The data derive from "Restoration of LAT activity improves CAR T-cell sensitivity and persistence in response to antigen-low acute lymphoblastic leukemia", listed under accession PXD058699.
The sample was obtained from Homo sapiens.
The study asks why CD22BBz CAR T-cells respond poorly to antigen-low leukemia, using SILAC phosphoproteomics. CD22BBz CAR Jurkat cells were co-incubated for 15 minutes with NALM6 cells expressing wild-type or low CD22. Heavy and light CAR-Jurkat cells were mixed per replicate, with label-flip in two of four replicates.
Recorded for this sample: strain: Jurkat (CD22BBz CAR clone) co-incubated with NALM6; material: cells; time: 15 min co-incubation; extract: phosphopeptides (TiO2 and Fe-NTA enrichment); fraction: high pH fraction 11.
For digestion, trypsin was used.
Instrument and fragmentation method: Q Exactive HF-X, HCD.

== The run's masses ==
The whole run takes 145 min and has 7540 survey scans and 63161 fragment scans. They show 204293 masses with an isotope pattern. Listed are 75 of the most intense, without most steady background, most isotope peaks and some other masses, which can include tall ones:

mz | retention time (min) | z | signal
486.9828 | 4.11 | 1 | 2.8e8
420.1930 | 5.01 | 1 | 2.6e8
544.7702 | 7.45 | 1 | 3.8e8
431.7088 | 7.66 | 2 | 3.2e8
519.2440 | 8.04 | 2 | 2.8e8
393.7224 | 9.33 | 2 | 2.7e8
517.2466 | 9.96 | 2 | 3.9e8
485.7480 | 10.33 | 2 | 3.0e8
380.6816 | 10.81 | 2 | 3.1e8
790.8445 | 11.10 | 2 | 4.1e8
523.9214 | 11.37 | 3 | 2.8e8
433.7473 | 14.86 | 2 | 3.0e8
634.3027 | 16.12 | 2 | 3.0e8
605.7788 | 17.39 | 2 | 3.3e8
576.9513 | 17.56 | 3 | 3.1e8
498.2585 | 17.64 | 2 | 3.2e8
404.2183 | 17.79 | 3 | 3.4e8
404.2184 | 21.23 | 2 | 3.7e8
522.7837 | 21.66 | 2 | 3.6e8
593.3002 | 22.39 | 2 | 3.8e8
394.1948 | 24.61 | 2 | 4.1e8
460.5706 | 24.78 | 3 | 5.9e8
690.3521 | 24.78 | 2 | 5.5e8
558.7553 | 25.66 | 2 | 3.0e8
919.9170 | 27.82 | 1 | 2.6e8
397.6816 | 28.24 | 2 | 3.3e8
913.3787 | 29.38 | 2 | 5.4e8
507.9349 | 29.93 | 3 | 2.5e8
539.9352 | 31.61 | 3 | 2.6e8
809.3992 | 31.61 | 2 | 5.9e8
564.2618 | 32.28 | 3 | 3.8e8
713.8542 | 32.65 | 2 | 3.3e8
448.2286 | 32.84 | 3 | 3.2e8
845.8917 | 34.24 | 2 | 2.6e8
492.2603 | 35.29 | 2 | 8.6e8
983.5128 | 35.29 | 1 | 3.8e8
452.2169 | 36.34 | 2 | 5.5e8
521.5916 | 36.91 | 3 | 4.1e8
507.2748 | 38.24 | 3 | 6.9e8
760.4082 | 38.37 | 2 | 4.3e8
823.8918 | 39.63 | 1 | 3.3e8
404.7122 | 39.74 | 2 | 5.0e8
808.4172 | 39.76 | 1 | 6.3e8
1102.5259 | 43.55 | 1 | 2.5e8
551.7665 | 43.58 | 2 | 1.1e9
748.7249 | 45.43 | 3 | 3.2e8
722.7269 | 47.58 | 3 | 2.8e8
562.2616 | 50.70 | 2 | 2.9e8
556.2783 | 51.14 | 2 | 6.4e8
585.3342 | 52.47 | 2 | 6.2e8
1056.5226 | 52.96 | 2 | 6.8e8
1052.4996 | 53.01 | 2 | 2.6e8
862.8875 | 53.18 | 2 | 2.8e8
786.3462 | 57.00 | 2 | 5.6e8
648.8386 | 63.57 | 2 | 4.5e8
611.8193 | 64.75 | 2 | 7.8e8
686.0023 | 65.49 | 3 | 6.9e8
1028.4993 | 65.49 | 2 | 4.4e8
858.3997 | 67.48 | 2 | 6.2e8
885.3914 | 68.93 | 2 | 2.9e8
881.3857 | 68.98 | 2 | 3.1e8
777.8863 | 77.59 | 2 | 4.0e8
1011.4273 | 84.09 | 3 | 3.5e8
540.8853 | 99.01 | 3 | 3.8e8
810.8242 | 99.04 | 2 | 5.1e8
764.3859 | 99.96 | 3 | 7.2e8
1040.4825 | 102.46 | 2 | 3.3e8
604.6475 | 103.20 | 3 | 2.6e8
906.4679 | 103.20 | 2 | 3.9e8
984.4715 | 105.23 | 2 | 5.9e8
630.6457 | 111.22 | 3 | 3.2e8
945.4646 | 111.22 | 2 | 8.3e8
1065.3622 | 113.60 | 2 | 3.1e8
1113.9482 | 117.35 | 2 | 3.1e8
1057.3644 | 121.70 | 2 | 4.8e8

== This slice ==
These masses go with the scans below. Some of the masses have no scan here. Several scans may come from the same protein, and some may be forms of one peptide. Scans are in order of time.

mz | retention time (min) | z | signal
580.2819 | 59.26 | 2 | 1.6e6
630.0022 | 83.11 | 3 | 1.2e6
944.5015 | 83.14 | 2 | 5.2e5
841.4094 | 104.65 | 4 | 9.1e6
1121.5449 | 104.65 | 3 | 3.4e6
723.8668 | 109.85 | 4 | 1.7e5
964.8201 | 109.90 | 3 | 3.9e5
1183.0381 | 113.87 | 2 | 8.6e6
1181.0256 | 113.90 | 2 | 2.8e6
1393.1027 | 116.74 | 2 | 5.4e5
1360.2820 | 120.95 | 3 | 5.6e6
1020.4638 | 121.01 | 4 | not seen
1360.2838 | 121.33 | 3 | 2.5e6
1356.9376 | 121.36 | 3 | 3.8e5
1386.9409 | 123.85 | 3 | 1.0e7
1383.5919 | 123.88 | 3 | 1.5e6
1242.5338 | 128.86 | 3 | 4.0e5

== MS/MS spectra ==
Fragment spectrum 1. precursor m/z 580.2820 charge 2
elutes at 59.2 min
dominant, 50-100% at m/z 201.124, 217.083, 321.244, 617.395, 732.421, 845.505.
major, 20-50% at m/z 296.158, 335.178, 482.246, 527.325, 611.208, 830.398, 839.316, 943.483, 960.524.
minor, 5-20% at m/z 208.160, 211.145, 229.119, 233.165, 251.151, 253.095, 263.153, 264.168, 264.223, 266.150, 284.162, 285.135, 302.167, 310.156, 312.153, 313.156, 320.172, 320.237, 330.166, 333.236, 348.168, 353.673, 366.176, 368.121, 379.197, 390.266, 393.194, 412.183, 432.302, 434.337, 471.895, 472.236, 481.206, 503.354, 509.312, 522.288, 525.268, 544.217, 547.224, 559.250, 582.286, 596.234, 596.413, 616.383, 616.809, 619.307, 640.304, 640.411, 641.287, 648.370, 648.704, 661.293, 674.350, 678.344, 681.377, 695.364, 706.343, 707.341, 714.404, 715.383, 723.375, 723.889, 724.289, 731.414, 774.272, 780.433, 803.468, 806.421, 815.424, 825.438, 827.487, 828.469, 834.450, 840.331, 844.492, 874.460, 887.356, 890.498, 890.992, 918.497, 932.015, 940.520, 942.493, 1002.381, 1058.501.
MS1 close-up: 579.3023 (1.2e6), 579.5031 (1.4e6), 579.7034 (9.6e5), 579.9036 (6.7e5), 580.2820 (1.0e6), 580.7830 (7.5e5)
First choice: TDLDNS[+79.9663]IGIK[+4.0251] (confidence 0.99)
Protein: ESF1 homolog (ESF1, Q9H501)
Peak identities:
217.083,b2
264.223,y2
302.167,a3
312.153,b3-H2O
321.244,y3
330.166,b3
503.354,y5-H3PO4
617.395,y6-H3PO4
732.421,y7-H3PO4
830.398,y7
839.316,b7
845.505,y8-H3PO4
943.483,y8
960.524,y9-H3PO4
1058.501,y9

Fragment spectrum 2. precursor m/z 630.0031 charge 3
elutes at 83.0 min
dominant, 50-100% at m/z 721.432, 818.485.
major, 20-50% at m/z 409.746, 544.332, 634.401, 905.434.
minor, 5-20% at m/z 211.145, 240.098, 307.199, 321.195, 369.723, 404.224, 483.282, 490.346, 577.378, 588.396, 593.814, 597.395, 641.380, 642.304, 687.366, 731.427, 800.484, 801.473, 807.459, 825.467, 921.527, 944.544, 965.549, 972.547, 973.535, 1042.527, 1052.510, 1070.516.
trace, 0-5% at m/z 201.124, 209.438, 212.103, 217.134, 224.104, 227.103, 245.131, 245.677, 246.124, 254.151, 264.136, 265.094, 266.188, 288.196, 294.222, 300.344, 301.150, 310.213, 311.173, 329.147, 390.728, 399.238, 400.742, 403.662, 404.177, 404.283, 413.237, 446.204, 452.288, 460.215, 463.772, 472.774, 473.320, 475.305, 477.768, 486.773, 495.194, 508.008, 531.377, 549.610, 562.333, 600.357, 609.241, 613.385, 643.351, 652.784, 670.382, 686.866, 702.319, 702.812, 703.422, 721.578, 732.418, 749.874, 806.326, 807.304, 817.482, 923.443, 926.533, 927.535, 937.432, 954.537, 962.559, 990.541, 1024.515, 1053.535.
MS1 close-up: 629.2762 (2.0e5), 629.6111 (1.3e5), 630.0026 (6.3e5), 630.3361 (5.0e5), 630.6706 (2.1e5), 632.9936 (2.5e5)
First choice: GALR[+6.0201]AS[+79.9663]PPSFPSGSPVLR[+6.0201] (confidence 0.99)
Protein: Protein FAM117A (FAM117A, Q9C073)
Peak identities:
217.134,int FP-CO
245.131,int FP
245.677,y4²⁺
294.222,y2
310.213,int PVL
321.195,b7-H3PO4²⁺
329.147,int PSGS
369.723,b8-H3PO4²⁺
400.742,y8-H2O²⁺
409.746,y8²⁺
413.237,b9-H3PO4²⁺
473.320,y4-NH3
475.305,b5
483.282,y9²⁺
486.773,b10-H3PO4²⁺
490.346,y4
544.332,b6-H3PO4
577.378,y5
634.401,y6
641.380,b7-H3PO4
642.304,b6
703.422,y7-H2O
721.432,y7
800.484,y8-H2O
818.485,y8
825.467,b9-H3PO4
905.434,b9-H2O
923.443,b9
965.549,y9
972.547,b10-H3PO4
1042.527,a10
1052.510,b10-H2O
1070.516,b10

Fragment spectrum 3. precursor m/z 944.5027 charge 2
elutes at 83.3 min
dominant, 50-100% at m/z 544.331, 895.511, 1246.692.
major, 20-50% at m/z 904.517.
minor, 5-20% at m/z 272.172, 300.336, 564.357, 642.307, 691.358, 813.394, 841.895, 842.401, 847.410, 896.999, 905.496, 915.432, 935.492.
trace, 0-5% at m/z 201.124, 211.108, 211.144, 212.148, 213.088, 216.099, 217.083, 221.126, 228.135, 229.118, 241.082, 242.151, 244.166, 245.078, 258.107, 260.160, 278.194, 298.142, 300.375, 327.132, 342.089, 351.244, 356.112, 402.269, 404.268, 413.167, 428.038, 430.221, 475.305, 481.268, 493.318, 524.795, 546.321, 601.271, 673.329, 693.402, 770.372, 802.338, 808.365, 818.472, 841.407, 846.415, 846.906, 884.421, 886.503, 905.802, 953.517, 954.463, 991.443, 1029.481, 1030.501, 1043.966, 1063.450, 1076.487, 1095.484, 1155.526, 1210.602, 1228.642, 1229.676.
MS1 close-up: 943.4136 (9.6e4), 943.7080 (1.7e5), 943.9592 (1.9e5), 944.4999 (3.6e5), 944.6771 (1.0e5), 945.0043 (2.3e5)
First choice: no confident match

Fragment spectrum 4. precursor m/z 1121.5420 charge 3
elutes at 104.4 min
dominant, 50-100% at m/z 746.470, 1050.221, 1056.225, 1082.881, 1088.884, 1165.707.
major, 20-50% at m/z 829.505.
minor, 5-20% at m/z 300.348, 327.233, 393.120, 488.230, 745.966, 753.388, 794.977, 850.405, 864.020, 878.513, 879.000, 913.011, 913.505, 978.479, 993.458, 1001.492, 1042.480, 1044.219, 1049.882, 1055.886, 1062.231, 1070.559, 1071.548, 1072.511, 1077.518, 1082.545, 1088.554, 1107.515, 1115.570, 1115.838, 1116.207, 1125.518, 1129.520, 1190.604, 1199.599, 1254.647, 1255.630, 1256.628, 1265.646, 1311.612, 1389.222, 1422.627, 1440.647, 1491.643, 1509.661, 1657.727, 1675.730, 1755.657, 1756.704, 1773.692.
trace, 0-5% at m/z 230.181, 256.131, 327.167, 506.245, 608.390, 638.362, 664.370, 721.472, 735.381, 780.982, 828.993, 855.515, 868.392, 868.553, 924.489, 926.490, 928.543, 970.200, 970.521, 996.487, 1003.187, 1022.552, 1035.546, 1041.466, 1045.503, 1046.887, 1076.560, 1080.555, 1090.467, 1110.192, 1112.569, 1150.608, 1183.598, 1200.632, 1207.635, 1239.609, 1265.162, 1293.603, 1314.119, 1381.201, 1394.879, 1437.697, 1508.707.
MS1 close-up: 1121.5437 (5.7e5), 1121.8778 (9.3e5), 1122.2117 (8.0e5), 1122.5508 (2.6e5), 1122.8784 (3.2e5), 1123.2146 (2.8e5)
First choice: EEK[+4.0251]DK[+4.0251]DDQEWES[+79.9663]PS[+79.9663]PPK[+4.0251]PTVFISGVIAR[+6.0201] (confidence 0.99)
Protein: Death-associated protein 1 (DAP, P51397)
Peak identities:
327.233,int PPK[+4.0251]
488.230,b4-H2O
506.245,b4
608.390,y6
638.362,b5
721.472,y7
735.381,b6-H2O
746.470,y14²⁺
753.388,b6
780.982,y15-H3PO4²⁺
829.505,y16-H3PO4²⁺
850.405,b7-H2O
868.553,y8
878.513,y16²⁺
913.011,y17-H3PO4²⁺
913.505,y17-H3PO4²⁺ M+1
978.479,b8-H2O
996.487,b8
1070.559,y19-H3PO4²⁺
1088.884,precursor-H3PO4³⁺
1090.467,b17-H2O²⁺
1107.515,b9-H2O
1125.518,b9
1165.707,y11
1239.609,y21-NH3²⁺
1256.628,y22-H3PO4²⁺
1293.603,b10-H2O
1311.612,b10
1394.879,y13
1422.627,b11-H2O
1437.697,y25-H3PO4²⁺
1440.647,b11
1509.661,b12-H3PO4
1773.692,b14-H3PO4

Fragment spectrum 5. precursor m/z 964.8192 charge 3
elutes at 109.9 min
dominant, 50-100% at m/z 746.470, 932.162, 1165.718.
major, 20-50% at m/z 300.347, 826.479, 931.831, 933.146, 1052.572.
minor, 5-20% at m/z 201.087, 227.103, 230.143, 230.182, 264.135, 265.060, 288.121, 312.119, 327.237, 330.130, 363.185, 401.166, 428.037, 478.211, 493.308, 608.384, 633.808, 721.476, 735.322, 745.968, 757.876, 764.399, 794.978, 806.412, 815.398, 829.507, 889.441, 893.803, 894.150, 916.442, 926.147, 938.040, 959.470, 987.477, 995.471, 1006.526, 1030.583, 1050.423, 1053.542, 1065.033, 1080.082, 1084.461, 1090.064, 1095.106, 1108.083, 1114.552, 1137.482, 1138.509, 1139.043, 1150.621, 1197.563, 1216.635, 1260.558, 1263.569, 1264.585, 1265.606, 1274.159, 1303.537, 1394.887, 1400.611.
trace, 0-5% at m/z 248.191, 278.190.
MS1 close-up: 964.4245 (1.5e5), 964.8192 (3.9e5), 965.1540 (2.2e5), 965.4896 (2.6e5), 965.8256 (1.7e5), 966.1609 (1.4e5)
Relative to scan 4, this peptide measures about 470.17 Da lighter. Shared peaks include scan 4's y6, y7, y11, y13 and y14²⁺.
First choice: DK[+4.0251]DDQEWESPS[+79.9663]PPK[+4.0251]PTVFISGVIAR[+6.0201] (confidence 0.98)
Protein: Death-associated protein 1 (DAP, P51397)
Peak identities:
230.143,b2-H2O
230.182,int PK[+4.0251]
265.060,int PS[+79.9663]
327.237,int PPK[+4.0251]
363.185,b3
478.211,b4
608.384,y6
721.476,y7
735.322,b6
746.470,y14²⁺
815.398,b14-H3PO4²⁺
829.507,y16-H3PO4²⁺
932.162,precursor-H3PO4³⁺
1030.583,y19-H3PO4²⁺
1050.423,b8
1095.106,y20-H3PO4²⁺
1137.482,b9
1165.718,y11
1216.635,y22-H3PO4²⁺
1264.585,b22²⁺
1274.159,y23-H3PO4²⁺
1303.537,b11-H3PO4
1394.887,y13
1400.611,b12-H3PO4

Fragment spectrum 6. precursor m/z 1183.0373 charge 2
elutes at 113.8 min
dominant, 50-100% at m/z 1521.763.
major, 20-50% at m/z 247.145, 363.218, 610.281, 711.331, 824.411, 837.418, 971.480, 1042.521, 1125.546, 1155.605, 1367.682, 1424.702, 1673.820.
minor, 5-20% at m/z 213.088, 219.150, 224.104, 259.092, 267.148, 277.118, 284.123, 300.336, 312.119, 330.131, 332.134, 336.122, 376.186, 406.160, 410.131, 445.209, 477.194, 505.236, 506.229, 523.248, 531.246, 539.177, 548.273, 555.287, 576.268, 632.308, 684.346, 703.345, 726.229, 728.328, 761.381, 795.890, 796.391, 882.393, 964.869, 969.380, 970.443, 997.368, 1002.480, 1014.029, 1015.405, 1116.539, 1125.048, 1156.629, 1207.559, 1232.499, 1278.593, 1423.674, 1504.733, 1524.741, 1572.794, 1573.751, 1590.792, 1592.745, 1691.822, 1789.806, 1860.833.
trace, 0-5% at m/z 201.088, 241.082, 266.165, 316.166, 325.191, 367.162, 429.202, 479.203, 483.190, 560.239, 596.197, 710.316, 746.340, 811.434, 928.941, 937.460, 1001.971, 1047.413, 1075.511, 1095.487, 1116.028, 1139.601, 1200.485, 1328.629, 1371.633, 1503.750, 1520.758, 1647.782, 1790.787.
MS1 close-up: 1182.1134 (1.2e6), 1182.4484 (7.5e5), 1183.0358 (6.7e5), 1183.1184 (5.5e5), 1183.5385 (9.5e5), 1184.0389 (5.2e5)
First choice: VFEEATS[+79.9663]PGPDLAFLTSC[+57.0215]PDK[+4.0251] (confidence 0.98)
Protein: Protein FAM117A (FAM117A, Q9C073)
Peak identities:
201.088,int EA
213.088,int PD
219.150,a2
241.082,int EE-H2O
247.145,b2
259.092,int EE
266.165,y2
277.118,int FE
312.119,int EEA-H2O
330.131,int EEA
363.218,y3
367.162,int PGPD
376.186,b3
406.160,int FEE
505.236,b4
506.229,y4-NH3
523.248,y4
548.273,a5
576.268,b5
610.281,y5
684.346,y12²⁺
711.331,y6
746.340,b7-H3PO4
761.381,y14²⁺
795.890,y15-H3PO4²⁺
796.391,y15-H3PO4²⁺ M+1
824.411,y7
971.480,y8
1042.521,y9
1155.605,y10
1367.682,y12
1424.702,y13
1503.750,y14-H2O
1504.733,y14-NH3
1521.763,y14
1590.792,y15-H3PO4
1691.822,y16-H3PO4
1789.806,y16
1860.833,y17

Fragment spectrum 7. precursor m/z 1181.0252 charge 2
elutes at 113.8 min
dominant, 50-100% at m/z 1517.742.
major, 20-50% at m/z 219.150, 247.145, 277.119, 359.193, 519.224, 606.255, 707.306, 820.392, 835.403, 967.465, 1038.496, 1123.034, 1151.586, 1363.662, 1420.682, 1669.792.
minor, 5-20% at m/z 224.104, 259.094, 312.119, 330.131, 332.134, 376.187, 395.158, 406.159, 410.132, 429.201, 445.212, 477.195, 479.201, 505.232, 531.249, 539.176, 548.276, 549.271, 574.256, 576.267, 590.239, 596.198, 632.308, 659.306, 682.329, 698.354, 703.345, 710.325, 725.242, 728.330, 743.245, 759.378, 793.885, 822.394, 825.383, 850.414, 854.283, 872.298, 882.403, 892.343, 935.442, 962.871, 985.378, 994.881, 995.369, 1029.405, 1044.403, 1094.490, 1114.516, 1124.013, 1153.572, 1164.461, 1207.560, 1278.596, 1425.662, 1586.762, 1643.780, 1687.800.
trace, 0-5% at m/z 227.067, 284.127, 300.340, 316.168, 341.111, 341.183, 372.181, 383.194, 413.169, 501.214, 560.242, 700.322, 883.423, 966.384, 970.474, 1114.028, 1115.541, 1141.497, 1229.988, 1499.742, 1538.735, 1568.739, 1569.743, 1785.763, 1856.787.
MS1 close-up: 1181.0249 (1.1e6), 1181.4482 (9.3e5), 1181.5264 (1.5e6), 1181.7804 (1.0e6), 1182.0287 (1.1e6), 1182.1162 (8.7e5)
Against scan 6, the neutral mass is about 4.02 Da lighter. The peaks in common include that scan's b2, b3, b4 and b5. Shifted by that mass: scan 6's y3 to 359.193, y4 to 519.224, y5 to 606.255, y6 to 707.306, y7 to 820.392.
First choice: VFEEATS[+79.9663]PGPDLAFLTSC[+57.0215]PDK (confidence 0.98)
Protein: Protein FAM117A (FAM117A, Q9C073)
Peak identities:
219.150,a2
247.145,b2
259.094,int EE
277.119,int FE
312.119,int EEA-H2O
330.131,int EEA
341.183,y3-H2O
359.193,y3
376.187,b3
383.194,int GPDL
406.159,int FEE
501.214,y4-H2O
505.232,b4
519.224,y4
548.276,a5
576.267,b5
606.255,y5
659.306,b6-H2O
682.329,y12²⁺
707.306,y6
759.378,y14²⁺
793.885,y15-H3PO4²⁺
820.392,y7
967.465,y8
1038.496,y9
1151.586,y10
1363.662,y12
1420.682,y13
1499.742,y14-H2O
1517.742,y14
1586.762,y15-H3PO4
1687.800,y16-H3PO4
1785.763,y16
1856.787,y17

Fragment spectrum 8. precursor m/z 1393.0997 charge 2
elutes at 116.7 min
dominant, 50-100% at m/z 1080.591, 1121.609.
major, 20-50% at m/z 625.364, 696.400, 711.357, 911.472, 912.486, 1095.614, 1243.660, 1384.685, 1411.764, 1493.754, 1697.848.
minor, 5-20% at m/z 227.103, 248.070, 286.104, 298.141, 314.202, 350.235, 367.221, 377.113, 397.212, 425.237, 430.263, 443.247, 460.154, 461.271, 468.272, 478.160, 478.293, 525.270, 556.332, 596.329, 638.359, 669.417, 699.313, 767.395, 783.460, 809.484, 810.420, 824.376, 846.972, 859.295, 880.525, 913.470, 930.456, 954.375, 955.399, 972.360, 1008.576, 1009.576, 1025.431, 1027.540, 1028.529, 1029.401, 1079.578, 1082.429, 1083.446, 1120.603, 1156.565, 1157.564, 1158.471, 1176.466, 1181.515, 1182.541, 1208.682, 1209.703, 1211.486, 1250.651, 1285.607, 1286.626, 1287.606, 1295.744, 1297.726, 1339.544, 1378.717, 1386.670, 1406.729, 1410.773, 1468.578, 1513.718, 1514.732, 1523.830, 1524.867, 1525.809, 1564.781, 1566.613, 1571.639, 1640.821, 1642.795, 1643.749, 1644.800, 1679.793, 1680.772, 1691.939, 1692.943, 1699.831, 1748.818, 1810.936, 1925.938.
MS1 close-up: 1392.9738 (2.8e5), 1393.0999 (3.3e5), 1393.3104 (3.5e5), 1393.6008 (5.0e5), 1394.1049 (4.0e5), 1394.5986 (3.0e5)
First choice: SC[+57.0215]ETSS[+79.9663]QDLGFSYYPAENLIEYK[+4.0251] (confidence 0.50); SC[+57.0215]ETS[+79.9663]SQDLGFSYYPAENLIEYK[+4.0251] (confidence 0.45)
Protein: PHD finger protein 10 (PHF10, Q8WUB8)
Peak identities under the best match:
248.070,b2
298.141,int PAE
314.202,y2
377.113,b3
425.237,y3-H2O
443.247,y3
460.154,b4-H2O
478.160,b4
525.270,int PAENL
556.332,y4
669.417,y5
783.460,y6
1080.591,y9
1243.660,y10
1406.729,y11
1493.754,y12
1640.821,y13
1697.848,y14
1810.936,y15
1925.938,y16

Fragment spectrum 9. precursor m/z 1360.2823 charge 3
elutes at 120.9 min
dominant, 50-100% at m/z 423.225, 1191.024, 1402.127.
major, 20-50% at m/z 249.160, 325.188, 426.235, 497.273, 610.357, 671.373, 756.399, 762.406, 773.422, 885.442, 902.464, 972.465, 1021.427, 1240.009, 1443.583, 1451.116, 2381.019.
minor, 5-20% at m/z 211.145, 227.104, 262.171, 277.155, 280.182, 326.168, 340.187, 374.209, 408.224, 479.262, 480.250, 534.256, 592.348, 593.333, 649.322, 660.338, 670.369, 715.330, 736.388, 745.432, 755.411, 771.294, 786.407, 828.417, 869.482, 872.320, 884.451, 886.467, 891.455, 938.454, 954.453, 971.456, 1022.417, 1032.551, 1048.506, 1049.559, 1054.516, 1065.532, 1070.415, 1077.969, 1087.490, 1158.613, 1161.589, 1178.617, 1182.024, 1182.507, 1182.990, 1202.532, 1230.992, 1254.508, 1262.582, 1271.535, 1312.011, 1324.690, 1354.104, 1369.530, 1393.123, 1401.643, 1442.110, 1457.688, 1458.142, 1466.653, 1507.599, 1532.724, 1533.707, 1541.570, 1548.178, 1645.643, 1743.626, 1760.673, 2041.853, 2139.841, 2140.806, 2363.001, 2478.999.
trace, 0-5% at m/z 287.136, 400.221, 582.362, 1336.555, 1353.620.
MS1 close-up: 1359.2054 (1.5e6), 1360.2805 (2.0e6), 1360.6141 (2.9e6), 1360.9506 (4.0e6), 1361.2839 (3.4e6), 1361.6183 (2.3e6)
First choice: YLPLNTALYEPPLDPELPALDSDGDS[+79.9663]DDGEDGR[+6.0201]GDEK[+4.0251] (confidence 0.99)
Protein: PHD finger protein 10 (PHF10, Q8WUB8)
Peak identities:
211.145,int LP
227.104,int EP
249.160,a2
262.171,y2-H2O
277.155,b2
280.182,y2
287.136,int NTA
325.188,int PLN
340.187,int PEL
374.209,b3
400.221,int LNTA
423.225,int PPLD
426.235,int PLNT
497.273,int PLNTA
610.357,int PLNTAL
649.322,int PPLDPE
671.373,y6
745.432,a7
755.411,b7-H2O
756.399,b7-NH3
771.294,y14²⁺
773.422,b7
786.407,y7
869.482,b8-NH3
872.320,y16²⁺
954.453,y9-H2O
972.465,y9
1021.427,y20-H3PO4²⁺
1032.551,b9-NH3
1049.559,b9
1070.415,y20²⁺
1077.969,y21-H3PO4²⁺
1087.490,y10
1161.589,b10-NH3
1178.617,b10
1191.024,y23-H3PO4²⁺
1202.532,y11
1230.992,y23-H2O²⁺
1240.009,y23²⁺
1271.535,y12-H3PO4
1353.620,y26-H3PO4²⁺
1369.530,y12
1402.127,y27-H3PO4²⁺
1442.110,y27-H2O²⁺
1443.583,y14-H3PO4
1451.116,y27²⁺
1466.653,y28-H3PO4²⁺
1541.570,y14
1548.178,y29-H3PO4²⁺
1645.643,y16-H3PO4
1743.626,y16
1760.673,y17-H3PO4
2041.853,y20-H3PO4
2139.841,y20
2381.019,y23-H3PO4
2478.999,y23

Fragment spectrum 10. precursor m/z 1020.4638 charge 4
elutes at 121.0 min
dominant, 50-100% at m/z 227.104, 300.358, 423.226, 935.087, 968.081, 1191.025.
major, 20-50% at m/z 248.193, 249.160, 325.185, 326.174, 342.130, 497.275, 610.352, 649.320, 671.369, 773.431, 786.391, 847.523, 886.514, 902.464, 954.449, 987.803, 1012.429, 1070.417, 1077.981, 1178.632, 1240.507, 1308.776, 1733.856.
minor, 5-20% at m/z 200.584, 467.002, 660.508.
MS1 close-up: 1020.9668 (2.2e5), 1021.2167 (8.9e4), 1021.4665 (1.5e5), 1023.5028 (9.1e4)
First choice: YLPLNTALYEPPLDPELPALDSDGDS[+79.9663]DDGEDGR[+6.0201]GDEK[+4.0251] (confidence 0.30); YLPLNTALYEPPLDPELPALDS[+79.9663]DGDSDDGEDGR[+6.0201]GDEK[+4.0251] (confidence 0.25)
Protein: PHD finger protein 10 (PHF10, Q8WUB8), if the peptide is right
Peak identities under the best match:
249.160,a2
326.174,int PLD
342.130,int DPE
423.226,int PPLD
497.275,int PLNTA
649.320,int PPLDPE
671.369,y6
773.431,b7
786.391,y7
886.514,b8
954.449,y9-H2O
1070.417,y20²⁺
1077.981,y21-H3PO4²⁺
1178.632,b10
1191.025,y23-H3PO4²⁺

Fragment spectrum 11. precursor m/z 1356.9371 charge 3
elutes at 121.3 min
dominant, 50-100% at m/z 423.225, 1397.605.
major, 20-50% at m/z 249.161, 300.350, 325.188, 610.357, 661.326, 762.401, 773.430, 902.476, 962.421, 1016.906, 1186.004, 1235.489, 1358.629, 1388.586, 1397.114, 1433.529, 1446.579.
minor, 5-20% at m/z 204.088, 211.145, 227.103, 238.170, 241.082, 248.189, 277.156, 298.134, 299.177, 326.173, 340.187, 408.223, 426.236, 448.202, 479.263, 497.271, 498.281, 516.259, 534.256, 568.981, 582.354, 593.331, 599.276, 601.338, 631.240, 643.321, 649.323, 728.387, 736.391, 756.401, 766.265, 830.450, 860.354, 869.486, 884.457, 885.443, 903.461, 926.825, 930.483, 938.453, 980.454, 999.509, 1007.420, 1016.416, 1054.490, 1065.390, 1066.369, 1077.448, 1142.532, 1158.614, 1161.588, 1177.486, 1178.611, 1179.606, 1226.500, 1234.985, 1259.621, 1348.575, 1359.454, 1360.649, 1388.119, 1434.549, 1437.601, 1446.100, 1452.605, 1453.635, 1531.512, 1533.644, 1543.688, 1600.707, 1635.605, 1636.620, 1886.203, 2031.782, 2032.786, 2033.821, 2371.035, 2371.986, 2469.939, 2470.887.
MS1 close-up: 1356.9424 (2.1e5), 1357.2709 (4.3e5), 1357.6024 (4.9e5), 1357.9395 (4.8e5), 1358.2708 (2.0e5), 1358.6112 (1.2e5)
Against scan 9, this peptide measures about 10.04 Da lighter. The peaks in common include that scan's b2, b7 and b10. Shifted by that mass, divided by the ion's charge: scan 9's y6 to 661.326, y9 to 962.421, y10 to 1077.448, y14 to 1531.512, y14²⁺ to 766.265.
First choice: YLPLNTALYEPPLDPELPALDSDGDS[+79.9663]DDGEDGRGDEK (confidence 0.90)
Protein: PHD finger protein 10 (PHF10, Q8WUB8)
Peak identities:
249.161,a2
277.156,b2
325.188,int PLN
326.173,int PLD
340.187,int PEL
423.225,int PPLD
426.236,int PLNT
448.202,y4
497.271,int PLNTA
601.338,b5
610.357,int PLNTAL
631.240,y12-H3PO4²⁺
643.321,y6-H2O
649.323,int PPLDPE
661.326,y6
756.401,b7-NH3
766.265,y14²⁺
773.430,b7
869.486,b8-NH3
962.421,y9
1016.416,y20-H3PO4²⁺
1065.390,y20²⁺
1077.448,y10
1161.588,b10-NH3
1178.611,b10
1179.606,b10 M+1
1186.004,y23-H3PO4²⁺
1234.985,y23²⁺
1235.489,y23²⁺ M+1
1348.575,y26-H3PO4²⁺
1359.454,y12
1388.586,y26-H2O²⁺
1397.114,y27-H3PO4²⁺
1433.529,y14-H3PO4
1437.601,y27-NH3²⁺
1446.100,y27²⁺
1531.512,y14
1635.605,y16-H3PO4
1636.620,y16-H3PO4 M+1
2031.782,y20-H3PO4
2032.786,y20-H3PO4 M+1

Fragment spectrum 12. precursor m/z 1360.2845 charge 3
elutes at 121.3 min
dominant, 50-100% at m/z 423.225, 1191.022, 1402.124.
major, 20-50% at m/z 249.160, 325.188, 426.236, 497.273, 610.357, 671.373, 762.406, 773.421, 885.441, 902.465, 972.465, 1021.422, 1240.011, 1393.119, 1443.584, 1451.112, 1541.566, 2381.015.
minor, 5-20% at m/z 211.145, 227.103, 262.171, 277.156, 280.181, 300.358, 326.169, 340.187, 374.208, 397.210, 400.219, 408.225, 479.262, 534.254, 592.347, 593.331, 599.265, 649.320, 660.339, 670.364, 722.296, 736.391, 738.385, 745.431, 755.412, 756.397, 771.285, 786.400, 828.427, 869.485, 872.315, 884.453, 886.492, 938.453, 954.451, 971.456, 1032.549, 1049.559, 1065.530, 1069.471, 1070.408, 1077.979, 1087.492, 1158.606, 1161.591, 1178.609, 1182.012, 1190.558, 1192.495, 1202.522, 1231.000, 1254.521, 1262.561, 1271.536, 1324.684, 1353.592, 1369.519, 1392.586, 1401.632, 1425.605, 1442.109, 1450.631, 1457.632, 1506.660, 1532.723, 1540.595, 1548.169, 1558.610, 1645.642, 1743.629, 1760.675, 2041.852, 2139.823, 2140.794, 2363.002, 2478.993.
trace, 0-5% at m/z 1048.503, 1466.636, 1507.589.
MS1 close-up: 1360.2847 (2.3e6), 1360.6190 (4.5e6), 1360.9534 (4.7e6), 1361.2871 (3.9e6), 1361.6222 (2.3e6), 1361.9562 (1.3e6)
Same precursor as scan 9 and at about the same time. Shared peaks include scan 9's y14²⁺, y16, y16²⁺, y20, y20²⁺, y23, y23²⁺ and y27²⁺.
First choice: YLPLNTALYEPPLDPELPALDSDGDS[+79.9663]DDGEDGR[+6.0201]GDEK[+4.0251] (confidence 0.99)
Protein: PHD finger protein 10 (PHF10, Q8WUB8)
Peak identities:
211.145,int LP
227.103,int EP
249.160,a2
262.171,y2-H2O
277.156,b2
280.181,y2
325.188,int PLN
326.169,int PLD
340.187,int PEL
374.208,b3
397.210,int PALD
400.219,int LNTA
423.225,int PPLD
426.236,int PLNT
497.273,int PLNTA
599.265,int PALDSD
610.357,int PLNTAL
649.320,int PPLDPE
671.373,y6
722.296,y14-H3PO4²⁺
745.431,a7
755.412,b7-H2O
756.397,b7-NH3
771.285,y14²⁺
773.421,b7
786.400,y7
869.485,b8-NH3
872.315,y16²⁺
954.451,y9-H2O
972.465,y9
1021.422,y20-H3PO4²⁺
1032.549,b9-NH3
1049.559,b9
1069.471,y10-H2O
1070.408,y20²⁺
1077.979,y21-H3PO4²⁺
1087.492,y10
1161.591,b10-NH3
1178.609,b10
1191.022,y23-H3PO4²⁺
1202.522,y11
1231.000,y23-H2O²⁺
1240.011,y23²⁺
1271.536,y12-H3PO4
1353.592,y26-H3PO4²⁺
1369.519,y12
1402.124,y27-H3PO4²⁺
1442.109,y27-H2O²⁺
1443.584,y14-H3PO4
1451.112,y27²⁺
1466.636,y28-H3PO4²⁺
1541.566,y14
1548.169,y29-H3PO4²⁺
1558.610,y15-H3PO4
1645.642,y16-H3PO4
1743.629,y16
1760.675,y17-H3PO4
2041.852,y20-H3PO4
2139.823,y20
2381.015,y23-H3PO4
2478.993,y23

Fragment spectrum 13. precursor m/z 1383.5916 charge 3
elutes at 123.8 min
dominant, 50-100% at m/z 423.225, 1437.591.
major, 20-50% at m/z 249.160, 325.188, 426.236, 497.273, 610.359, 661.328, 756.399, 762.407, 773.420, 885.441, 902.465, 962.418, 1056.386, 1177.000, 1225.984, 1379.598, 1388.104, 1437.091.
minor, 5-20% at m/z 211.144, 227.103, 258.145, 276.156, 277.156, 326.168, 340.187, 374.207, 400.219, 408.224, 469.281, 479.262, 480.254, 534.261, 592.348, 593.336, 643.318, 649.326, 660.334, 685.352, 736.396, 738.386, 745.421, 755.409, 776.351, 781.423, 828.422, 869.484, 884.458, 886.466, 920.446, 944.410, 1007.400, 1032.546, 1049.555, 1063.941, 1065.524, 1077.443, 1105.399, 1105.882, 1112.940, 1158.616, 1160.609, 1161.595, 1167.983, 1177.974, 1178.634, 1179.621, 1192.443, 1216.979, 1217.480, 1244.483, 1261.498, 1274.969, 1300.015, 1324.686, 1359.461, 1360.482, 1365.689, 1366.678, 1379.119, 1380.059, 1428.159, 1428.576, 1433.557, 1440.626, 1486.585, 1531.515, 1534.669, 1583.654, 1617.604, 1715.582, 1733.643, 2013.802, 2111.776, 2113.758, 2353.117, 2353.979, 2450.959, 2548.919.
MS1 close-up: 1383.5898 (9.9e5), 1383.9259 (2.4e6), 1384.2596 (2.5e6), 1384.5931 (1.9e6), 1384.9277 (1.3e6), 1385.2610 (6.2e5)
Relative to scan 11, this peptide measures about 79.96 Da heavier. The peaks in common include scan 11's b2, b7, y6, y9, y10, y12 and y14. Shifted by that mass, divided by the ion's charge: scan 11's y23²⁺ to 1274.969.
First choice: YLPLNTALYEPPLDPELPALDS[+79.9663]DGDS[+79.9663]DDGEDGRGDEK (confidence 0.90)
Protein: PHD finger protein 10 (PHF10, Q8WUB8)
Peak identities:
249.160,a2
258.145,y2-H2O
276.156,y2
277.156,b2
325.188,int PLN
340.187,int PEL
374.207,b3
400.219,int LNTA
423.225,int PPLD
426.236,int PLNT
469.281,b4-H2O
497.273,int PLNTA
610.359,int PLNTAL
643.318,y6-H2O
661.328,y6
685.352,b6-NH3
745.421,a7
755.409,b7-H2O
756.399,b7-NH3
773.420,b7
776.351,y7
869.484,b8-NH3
944.410,y9-H2O
962.418,y9
1032.546,b9-NH3
1049.555,b9
1056.386,y20-H3PO4²⁺
1077.443,y10
1112.940,y21-H3PO4²⁺
1160.609,b10-H2O
1161.595,b10-NH3
1225.984,y23-H3PO4²⁺
1261.498,y12-H3PO4
1274.969,y23²⁺
1359.461,y12
1433.557,y14-H3PO4
1437.091,y27-H3PO4²⁺
1437.591,y27-H3PO4²⁺ M+1
1531.515,y14
1715.582,y16-H3PO4
2111.776,y20-H3PO4
2450.959,y23-H3PO4
2548.919,y23

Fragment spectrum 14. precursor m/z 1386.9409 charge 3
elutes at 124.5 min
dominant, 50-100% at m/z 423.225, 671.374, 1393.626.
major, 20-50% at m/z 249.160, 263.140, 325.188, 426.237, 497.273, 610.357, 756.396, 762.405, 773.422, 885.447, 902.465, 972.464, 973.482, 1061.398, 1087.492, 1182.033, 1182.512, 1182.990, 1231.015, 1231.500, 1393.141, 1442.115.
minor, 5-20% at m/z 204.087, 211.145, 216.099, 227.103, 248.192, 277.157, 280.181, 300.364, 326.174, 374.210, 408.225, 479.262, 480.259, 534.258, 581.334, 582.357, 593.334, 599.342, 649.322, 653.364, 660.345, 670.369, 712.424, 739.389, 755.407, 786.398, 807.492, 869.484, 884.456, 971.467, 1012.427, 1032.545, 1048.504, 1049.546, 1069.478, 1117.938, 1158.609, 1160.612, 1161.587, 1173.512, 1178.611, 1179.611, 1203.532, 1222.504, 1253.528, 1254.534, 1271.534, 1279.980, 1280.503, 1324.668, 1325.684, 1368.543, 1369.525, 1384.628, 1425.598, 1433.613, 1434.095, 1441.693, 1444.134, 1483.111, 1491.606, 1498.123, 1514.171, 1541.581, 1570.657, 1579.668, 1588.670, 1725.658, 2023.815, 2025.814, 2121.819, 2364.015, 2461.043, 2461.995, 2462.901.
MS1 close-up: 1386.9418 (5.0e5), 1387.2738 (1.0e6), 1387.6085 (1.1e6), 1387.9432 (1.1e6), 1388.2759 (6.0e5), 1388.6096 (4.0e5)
Compared with scan 12, this peptide measures about 79.97 Da heavier. Recurring here: scan 12's b10, y2, y6, y7, y9, y10, y12 and y14. Moved by the same mass, divided by the ion's charge: scan 12's y23²⁺ to 1279.980.
First choice: YLPLNTALYEPPLDPELPALDS[+79.9663]DGDS[+79.9663]DDGEDGR[+6.0201]GDEK[+4.0251] (confidence 0.90)
Protein: PHD finger protein 10 (PHF10, Q8WUB8)
Peak identities:
249.160,a2
277.157,b2
280.181,y2
325.188,int PLN
326.174,int PLD
374.210,b3
423.225,int PPLD
426.237,int PLNT
497.273,int PLNTA
610.357,int PLNTAL
649.322,int PPLDPE
653.364,y6-H2O
671.374,y6
755.407,b7-H2O
756.396,b7-NH3
773.422,b7
786.398,y7
869.484,b8-NH3
972.464,y9
1032.545,b9-NH3
1061.398,y20-H3PO4²⁺
1069.478,y10-H2O
1087.492,y10
1117.938,y21-H3PO4²⁺
1160.612,b10-H2O
1161.587,b10-NH3
1178.611,b10
1179.611,b10 M+1
1231.015,y23-H3PO4²⁺
1271.534,y12-H3PO4
1279.980,y23²⁺
1369.525,y12
1442.115,y27-H3PO4²⁺
1541.581,y14
2121.819,y20-H3PO4

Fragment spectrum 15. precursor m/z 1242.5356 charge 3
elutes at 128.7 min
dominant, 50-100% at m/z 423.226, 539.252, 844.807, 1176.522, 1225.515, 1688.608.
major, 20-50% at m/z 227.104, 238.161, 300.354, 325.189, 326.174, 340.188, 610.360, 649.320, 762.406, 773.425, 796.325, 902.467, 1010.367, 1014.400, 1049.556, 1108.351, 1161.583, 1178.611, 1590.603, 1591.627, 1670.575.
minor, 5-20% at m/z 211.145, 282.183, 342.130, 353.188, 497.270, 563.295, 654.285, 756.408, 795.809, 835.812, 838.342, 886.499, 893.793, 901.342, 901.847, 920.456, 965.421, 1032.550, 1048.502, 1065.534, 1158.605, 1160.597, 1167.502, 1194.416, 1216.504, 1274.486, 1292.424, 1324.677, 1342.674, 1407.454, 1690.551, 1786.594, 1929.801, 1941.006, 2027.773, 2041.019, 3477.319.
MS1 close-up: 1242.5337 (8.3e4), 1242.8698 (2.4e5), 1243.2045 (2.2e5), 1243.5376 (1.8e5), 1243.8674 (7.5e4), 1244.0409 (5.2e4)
Against scan 11, this peptide measures about 343.20 Da lighter. The peaks in common include that scan's b7 and b10. Moved by the same mass, divided by the ion's charge: scan 11's y20²⁺ to 893.793 (y16²⁺ here), y27²⁺ to 1274.486 (y23²⁺ here).
First choice: YLPLNTALYEPPLDPELPALDS[+79.9663]DGDS[+79.9663]DDGEDGR[+6.0201] (confidence 0.90)
Protein: PHD finger protein 10 (PHF10, Q8WUB8)
Peak identities:
211.145,int LP
227.104,int EP
238.161,y2
282.183,int LPA
325.189,int PLN
326.174,int PLD
340.188,int PEL
342.130,int DPE
353.188,y3
423.226,int PPLD
497.270,int PLNTA
539.252,y5
610.360,int PLNTAL
649.320,int PPLDPE
654.285,y6
756.408,b7-NH3
773.425,b7
838.342,y8-H3PO4
844.807,y16-H3PO4²⁺
886.499,b8
893.793,y16²⁺
901.342,y17-H3PO4²⁺
901.847,y17-H3PO4²⁺ M+1
1010.367,y10-H3PO4
1014.400,y19-H3PO4²⁺
1032.550,b9-NH3
1049.556,b9
1108.351,y10
1160.597,b10-H2O
1161.583,b10-NH3
1178.611,b10
1225.515,y23-H3PO4²⁺
1274.486,y23²⁺
1292.424,y12-H3PO4
1407.454,y13-H3PO4
1688.608,y16-H3PO4
1786.594,y16
2027.773,y19-H3PO4

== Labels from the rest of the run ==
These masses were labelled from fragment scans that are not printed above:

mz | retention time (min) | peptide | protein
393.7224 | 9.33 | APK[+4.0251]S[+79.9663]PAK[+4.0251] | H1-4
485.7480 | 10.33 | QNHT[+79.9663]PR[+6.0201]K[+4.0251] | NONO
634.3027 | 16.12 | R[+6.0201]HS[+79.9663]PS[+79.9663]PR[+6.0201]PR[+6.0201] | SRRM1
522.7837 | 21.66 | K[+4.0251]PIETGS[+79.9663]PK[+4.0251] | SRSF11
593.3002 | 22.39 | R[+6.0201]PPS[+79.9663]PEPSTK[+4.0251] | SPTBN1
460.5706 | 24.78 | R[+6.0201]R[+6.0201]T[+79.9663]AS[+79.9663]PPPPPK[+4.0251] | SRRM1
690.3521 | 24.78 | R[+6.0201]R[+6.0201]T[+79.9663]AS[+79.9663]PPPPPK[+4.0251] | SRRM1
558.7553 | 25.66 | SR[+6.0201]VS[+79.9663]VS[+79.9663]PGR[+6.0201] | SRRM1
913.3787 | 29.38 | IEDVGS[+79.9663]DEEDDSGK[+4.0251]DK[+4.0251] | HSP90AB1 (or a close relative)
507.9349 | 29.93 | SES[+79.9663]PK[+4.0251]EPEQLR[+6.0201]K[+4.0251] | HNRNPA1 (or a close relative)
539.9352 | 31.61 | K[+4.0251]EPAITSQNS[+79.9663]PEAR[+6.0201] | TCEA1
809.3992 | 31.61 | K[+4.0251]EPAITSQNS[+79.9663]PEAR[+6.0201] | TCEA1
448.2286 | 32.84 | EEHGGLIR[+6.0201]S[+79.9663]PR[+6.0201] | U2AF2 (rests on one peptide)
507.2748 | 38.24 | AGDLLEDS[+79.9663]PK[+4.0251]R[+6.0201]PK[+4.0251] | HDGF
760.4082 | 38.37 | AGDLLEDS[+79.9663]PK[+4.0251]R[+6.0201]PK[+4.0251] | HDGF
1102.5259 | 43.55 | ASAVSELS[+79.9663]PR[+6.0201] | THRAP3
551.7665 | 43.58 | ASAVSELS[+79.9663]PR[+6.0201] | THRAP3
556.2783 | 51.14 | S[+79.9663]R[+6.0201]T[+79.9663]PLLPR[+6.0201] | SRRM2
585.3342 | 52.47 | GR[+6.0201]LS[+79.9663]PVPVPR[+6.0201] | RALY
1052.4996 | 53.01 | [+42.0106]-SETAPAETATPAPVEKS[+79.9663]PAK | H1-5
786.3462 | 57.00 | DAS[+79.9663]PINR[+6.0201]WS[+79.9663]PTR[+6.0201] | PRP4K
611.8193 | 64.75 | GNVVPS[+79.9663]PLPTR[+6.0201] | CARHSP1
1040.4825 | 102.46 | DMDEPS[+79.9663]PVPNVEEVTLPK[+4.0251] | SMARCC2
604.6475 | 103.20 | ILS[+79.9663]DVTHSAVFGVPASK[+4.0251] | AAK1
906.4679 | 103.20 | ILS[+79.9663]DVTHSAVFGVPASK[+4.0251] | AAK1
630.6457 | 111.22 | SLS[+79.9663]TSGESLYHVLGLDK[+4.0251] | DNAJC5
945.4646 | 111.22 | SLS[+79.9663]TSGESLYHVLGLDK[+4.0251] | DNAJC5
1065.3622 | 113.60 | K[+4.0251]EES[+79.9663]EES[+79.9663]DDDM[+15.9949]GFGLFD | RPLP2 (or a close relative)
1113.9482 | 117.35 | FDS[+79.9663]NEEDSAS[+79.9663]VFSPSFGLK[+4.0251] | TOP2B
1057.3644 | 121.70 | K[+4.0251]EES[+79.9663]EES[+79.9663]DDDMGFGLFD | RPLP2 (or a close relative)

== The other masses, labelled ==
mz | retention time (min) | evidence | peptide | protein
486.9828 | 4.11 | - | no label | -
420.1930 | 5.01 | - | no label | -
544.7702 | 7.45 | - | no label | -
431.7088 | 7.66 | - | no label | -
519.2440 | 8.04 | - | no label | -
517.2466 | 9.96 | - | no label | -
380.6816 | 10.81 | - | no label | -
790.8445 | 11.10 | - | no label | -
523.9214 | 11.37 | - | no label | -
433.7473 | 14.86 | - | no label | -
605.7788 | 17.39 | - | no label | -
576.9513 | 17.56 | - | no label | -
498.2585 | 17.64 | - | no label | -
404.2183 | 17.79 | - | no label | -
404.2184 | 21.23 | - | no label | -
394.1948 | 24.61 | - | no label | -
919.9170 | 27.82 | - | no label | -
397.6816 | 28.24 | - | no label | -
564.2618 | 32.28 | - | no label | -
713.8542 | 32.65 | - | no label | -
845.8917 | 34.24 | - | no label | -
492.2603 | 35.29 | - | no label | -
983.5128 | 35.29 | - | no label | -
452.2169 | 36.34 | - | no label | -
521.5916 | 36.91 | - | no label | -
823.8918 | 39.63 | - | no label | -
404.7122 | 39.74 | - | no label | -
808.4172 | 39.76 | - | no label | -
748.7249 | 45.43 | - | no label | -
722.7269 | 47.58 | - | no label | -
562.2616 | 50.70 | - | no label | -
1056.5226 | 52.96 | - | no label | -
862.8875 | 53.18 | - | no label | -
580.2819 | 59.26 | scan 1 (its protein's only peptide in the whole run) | TDLDNS[+79.9663]IGIK[+4.0251] | ESF1 (rests on one peptide)
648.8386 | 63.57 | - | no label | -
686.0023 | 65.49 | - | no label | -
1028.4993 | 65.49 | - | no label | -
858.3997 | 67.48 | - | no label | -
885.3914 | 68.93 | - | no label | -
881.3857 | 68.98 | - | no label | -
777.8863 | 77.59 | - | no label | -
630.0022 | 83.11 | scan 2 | GALR[+6.0201]AS[+79.9663]PPSFPSGSPVLR[+6.0201] | FAM117A
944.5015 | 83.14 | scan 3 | no label | -
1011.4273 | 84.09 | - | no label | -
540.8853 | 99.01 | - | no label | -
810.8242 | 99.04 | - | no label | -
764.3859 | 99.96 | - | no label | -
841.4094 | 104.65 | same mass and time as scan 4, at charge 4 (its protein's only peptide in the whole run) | EEK[+4.0251]DK[+4.0251]DDQEWES[+79.9663]PS[+79.9663]PPK[+4.0251]PTVFISGVIAR[+6.0201] | DAP (rests on one peptide)
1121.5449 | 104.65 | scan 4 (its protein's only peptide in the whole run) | EEK[+4.0251]DK[+4.0251]DDQEWES[+79.9663]PS[+79.9663]PPK[+4.0251]PTVFISGVIAR[+6.0201] | DAP (rests on one peptide)
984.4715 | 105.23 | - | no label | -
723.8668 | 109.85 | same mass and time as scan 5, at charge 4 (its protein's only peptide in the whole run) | DK[+4.0251]DDQEWESPS[+79.9663]PPK[+4.0251]PTVFISGVIAR[+6.0201] | DAP (rests on one peptide)
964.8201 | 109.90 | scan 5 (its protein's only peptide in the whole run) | DK[+4.0251]DDQEWESPS[+79.9663]PPK[+4.0251]PTVFISGVIAR[+6.0201] | DAP (rests on one peptide)
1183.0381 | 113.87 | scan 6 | VFEEATS[+79.9663]PGPDLAFLTSC[+57.0215]PDK[+4.0251] | FAM117A
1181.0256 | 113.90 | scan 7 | VFEEATS[+79.9663]PGPDLAFLTSC[+57.0215]PDK | FAM117A
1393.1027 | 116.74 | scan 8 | SC[+57.0215]ETSS[+79.9663]QDLGFSYYPAENLIEYK[+4.0251] (site uncertain) | PHF10
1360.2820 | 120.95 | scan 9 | YLPLNTALYEPPLDPELPALDSDGDS[+79.9663]DDGEDGR[+6.0201]GDEK[+4.0251] | PHF10
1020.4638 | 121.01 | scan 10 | YLPLNTALYEPPLDPELPALDSDGDS[+79.9663]DDGEDGR[+6.0201]GDEK[+4.0251] (only a guess) | PHF10, if the peptide is right
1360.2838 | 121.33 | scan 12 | YLPLNTALYEPPLDPELPALDSDGDS[+79.9663]DDGEDGR[+6.0201]GDEK[+4.0251] | PHF10
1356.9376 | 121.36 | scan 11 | YLPLNTALYEPPLDPELPALDSDGDS[+79.9663]DDGEDGRGDEK | PHF10
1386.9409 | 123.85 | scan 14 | YLPLNTALYEPPLDPELPALDS[+79.9663]DGDS[+79.9663]DDGEDGR[+6.0201]GDEK[+4.0251] | PHF10
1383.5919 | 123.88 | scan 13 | YLPLNTALYEPPLDPELPALDS[+79.9663]DGDS[+79.9663]DDGEDGRGDEK | PHF10
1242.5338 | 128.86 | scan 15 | YLPLNTALYEPPLDPELPALDS[+79.9663]DGDS[+79.9663]DDGEDGR[+6.0201] | PHF10

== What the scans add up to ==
- Scans 2, 6 and 7: 2 peptides of Protein FAM117A (FAM117A, Q9C073). These scans cover residues 188-205 and 349-369 of its 453 residues.
- Scans 4 and 5: 2 peptides of Death-associated protein 1 (DAP, P51397). These scans cover residues 38-65 of its 102 residues.
- Scans 8, 9, 11, 12, 13, 14 and 15: 3 peptides of PHD finger protein 10 (PHF10, Q8WUB8). These scans cover residues 56-78 and 276-312 of its 498 residues. Scan 10 may belong here too.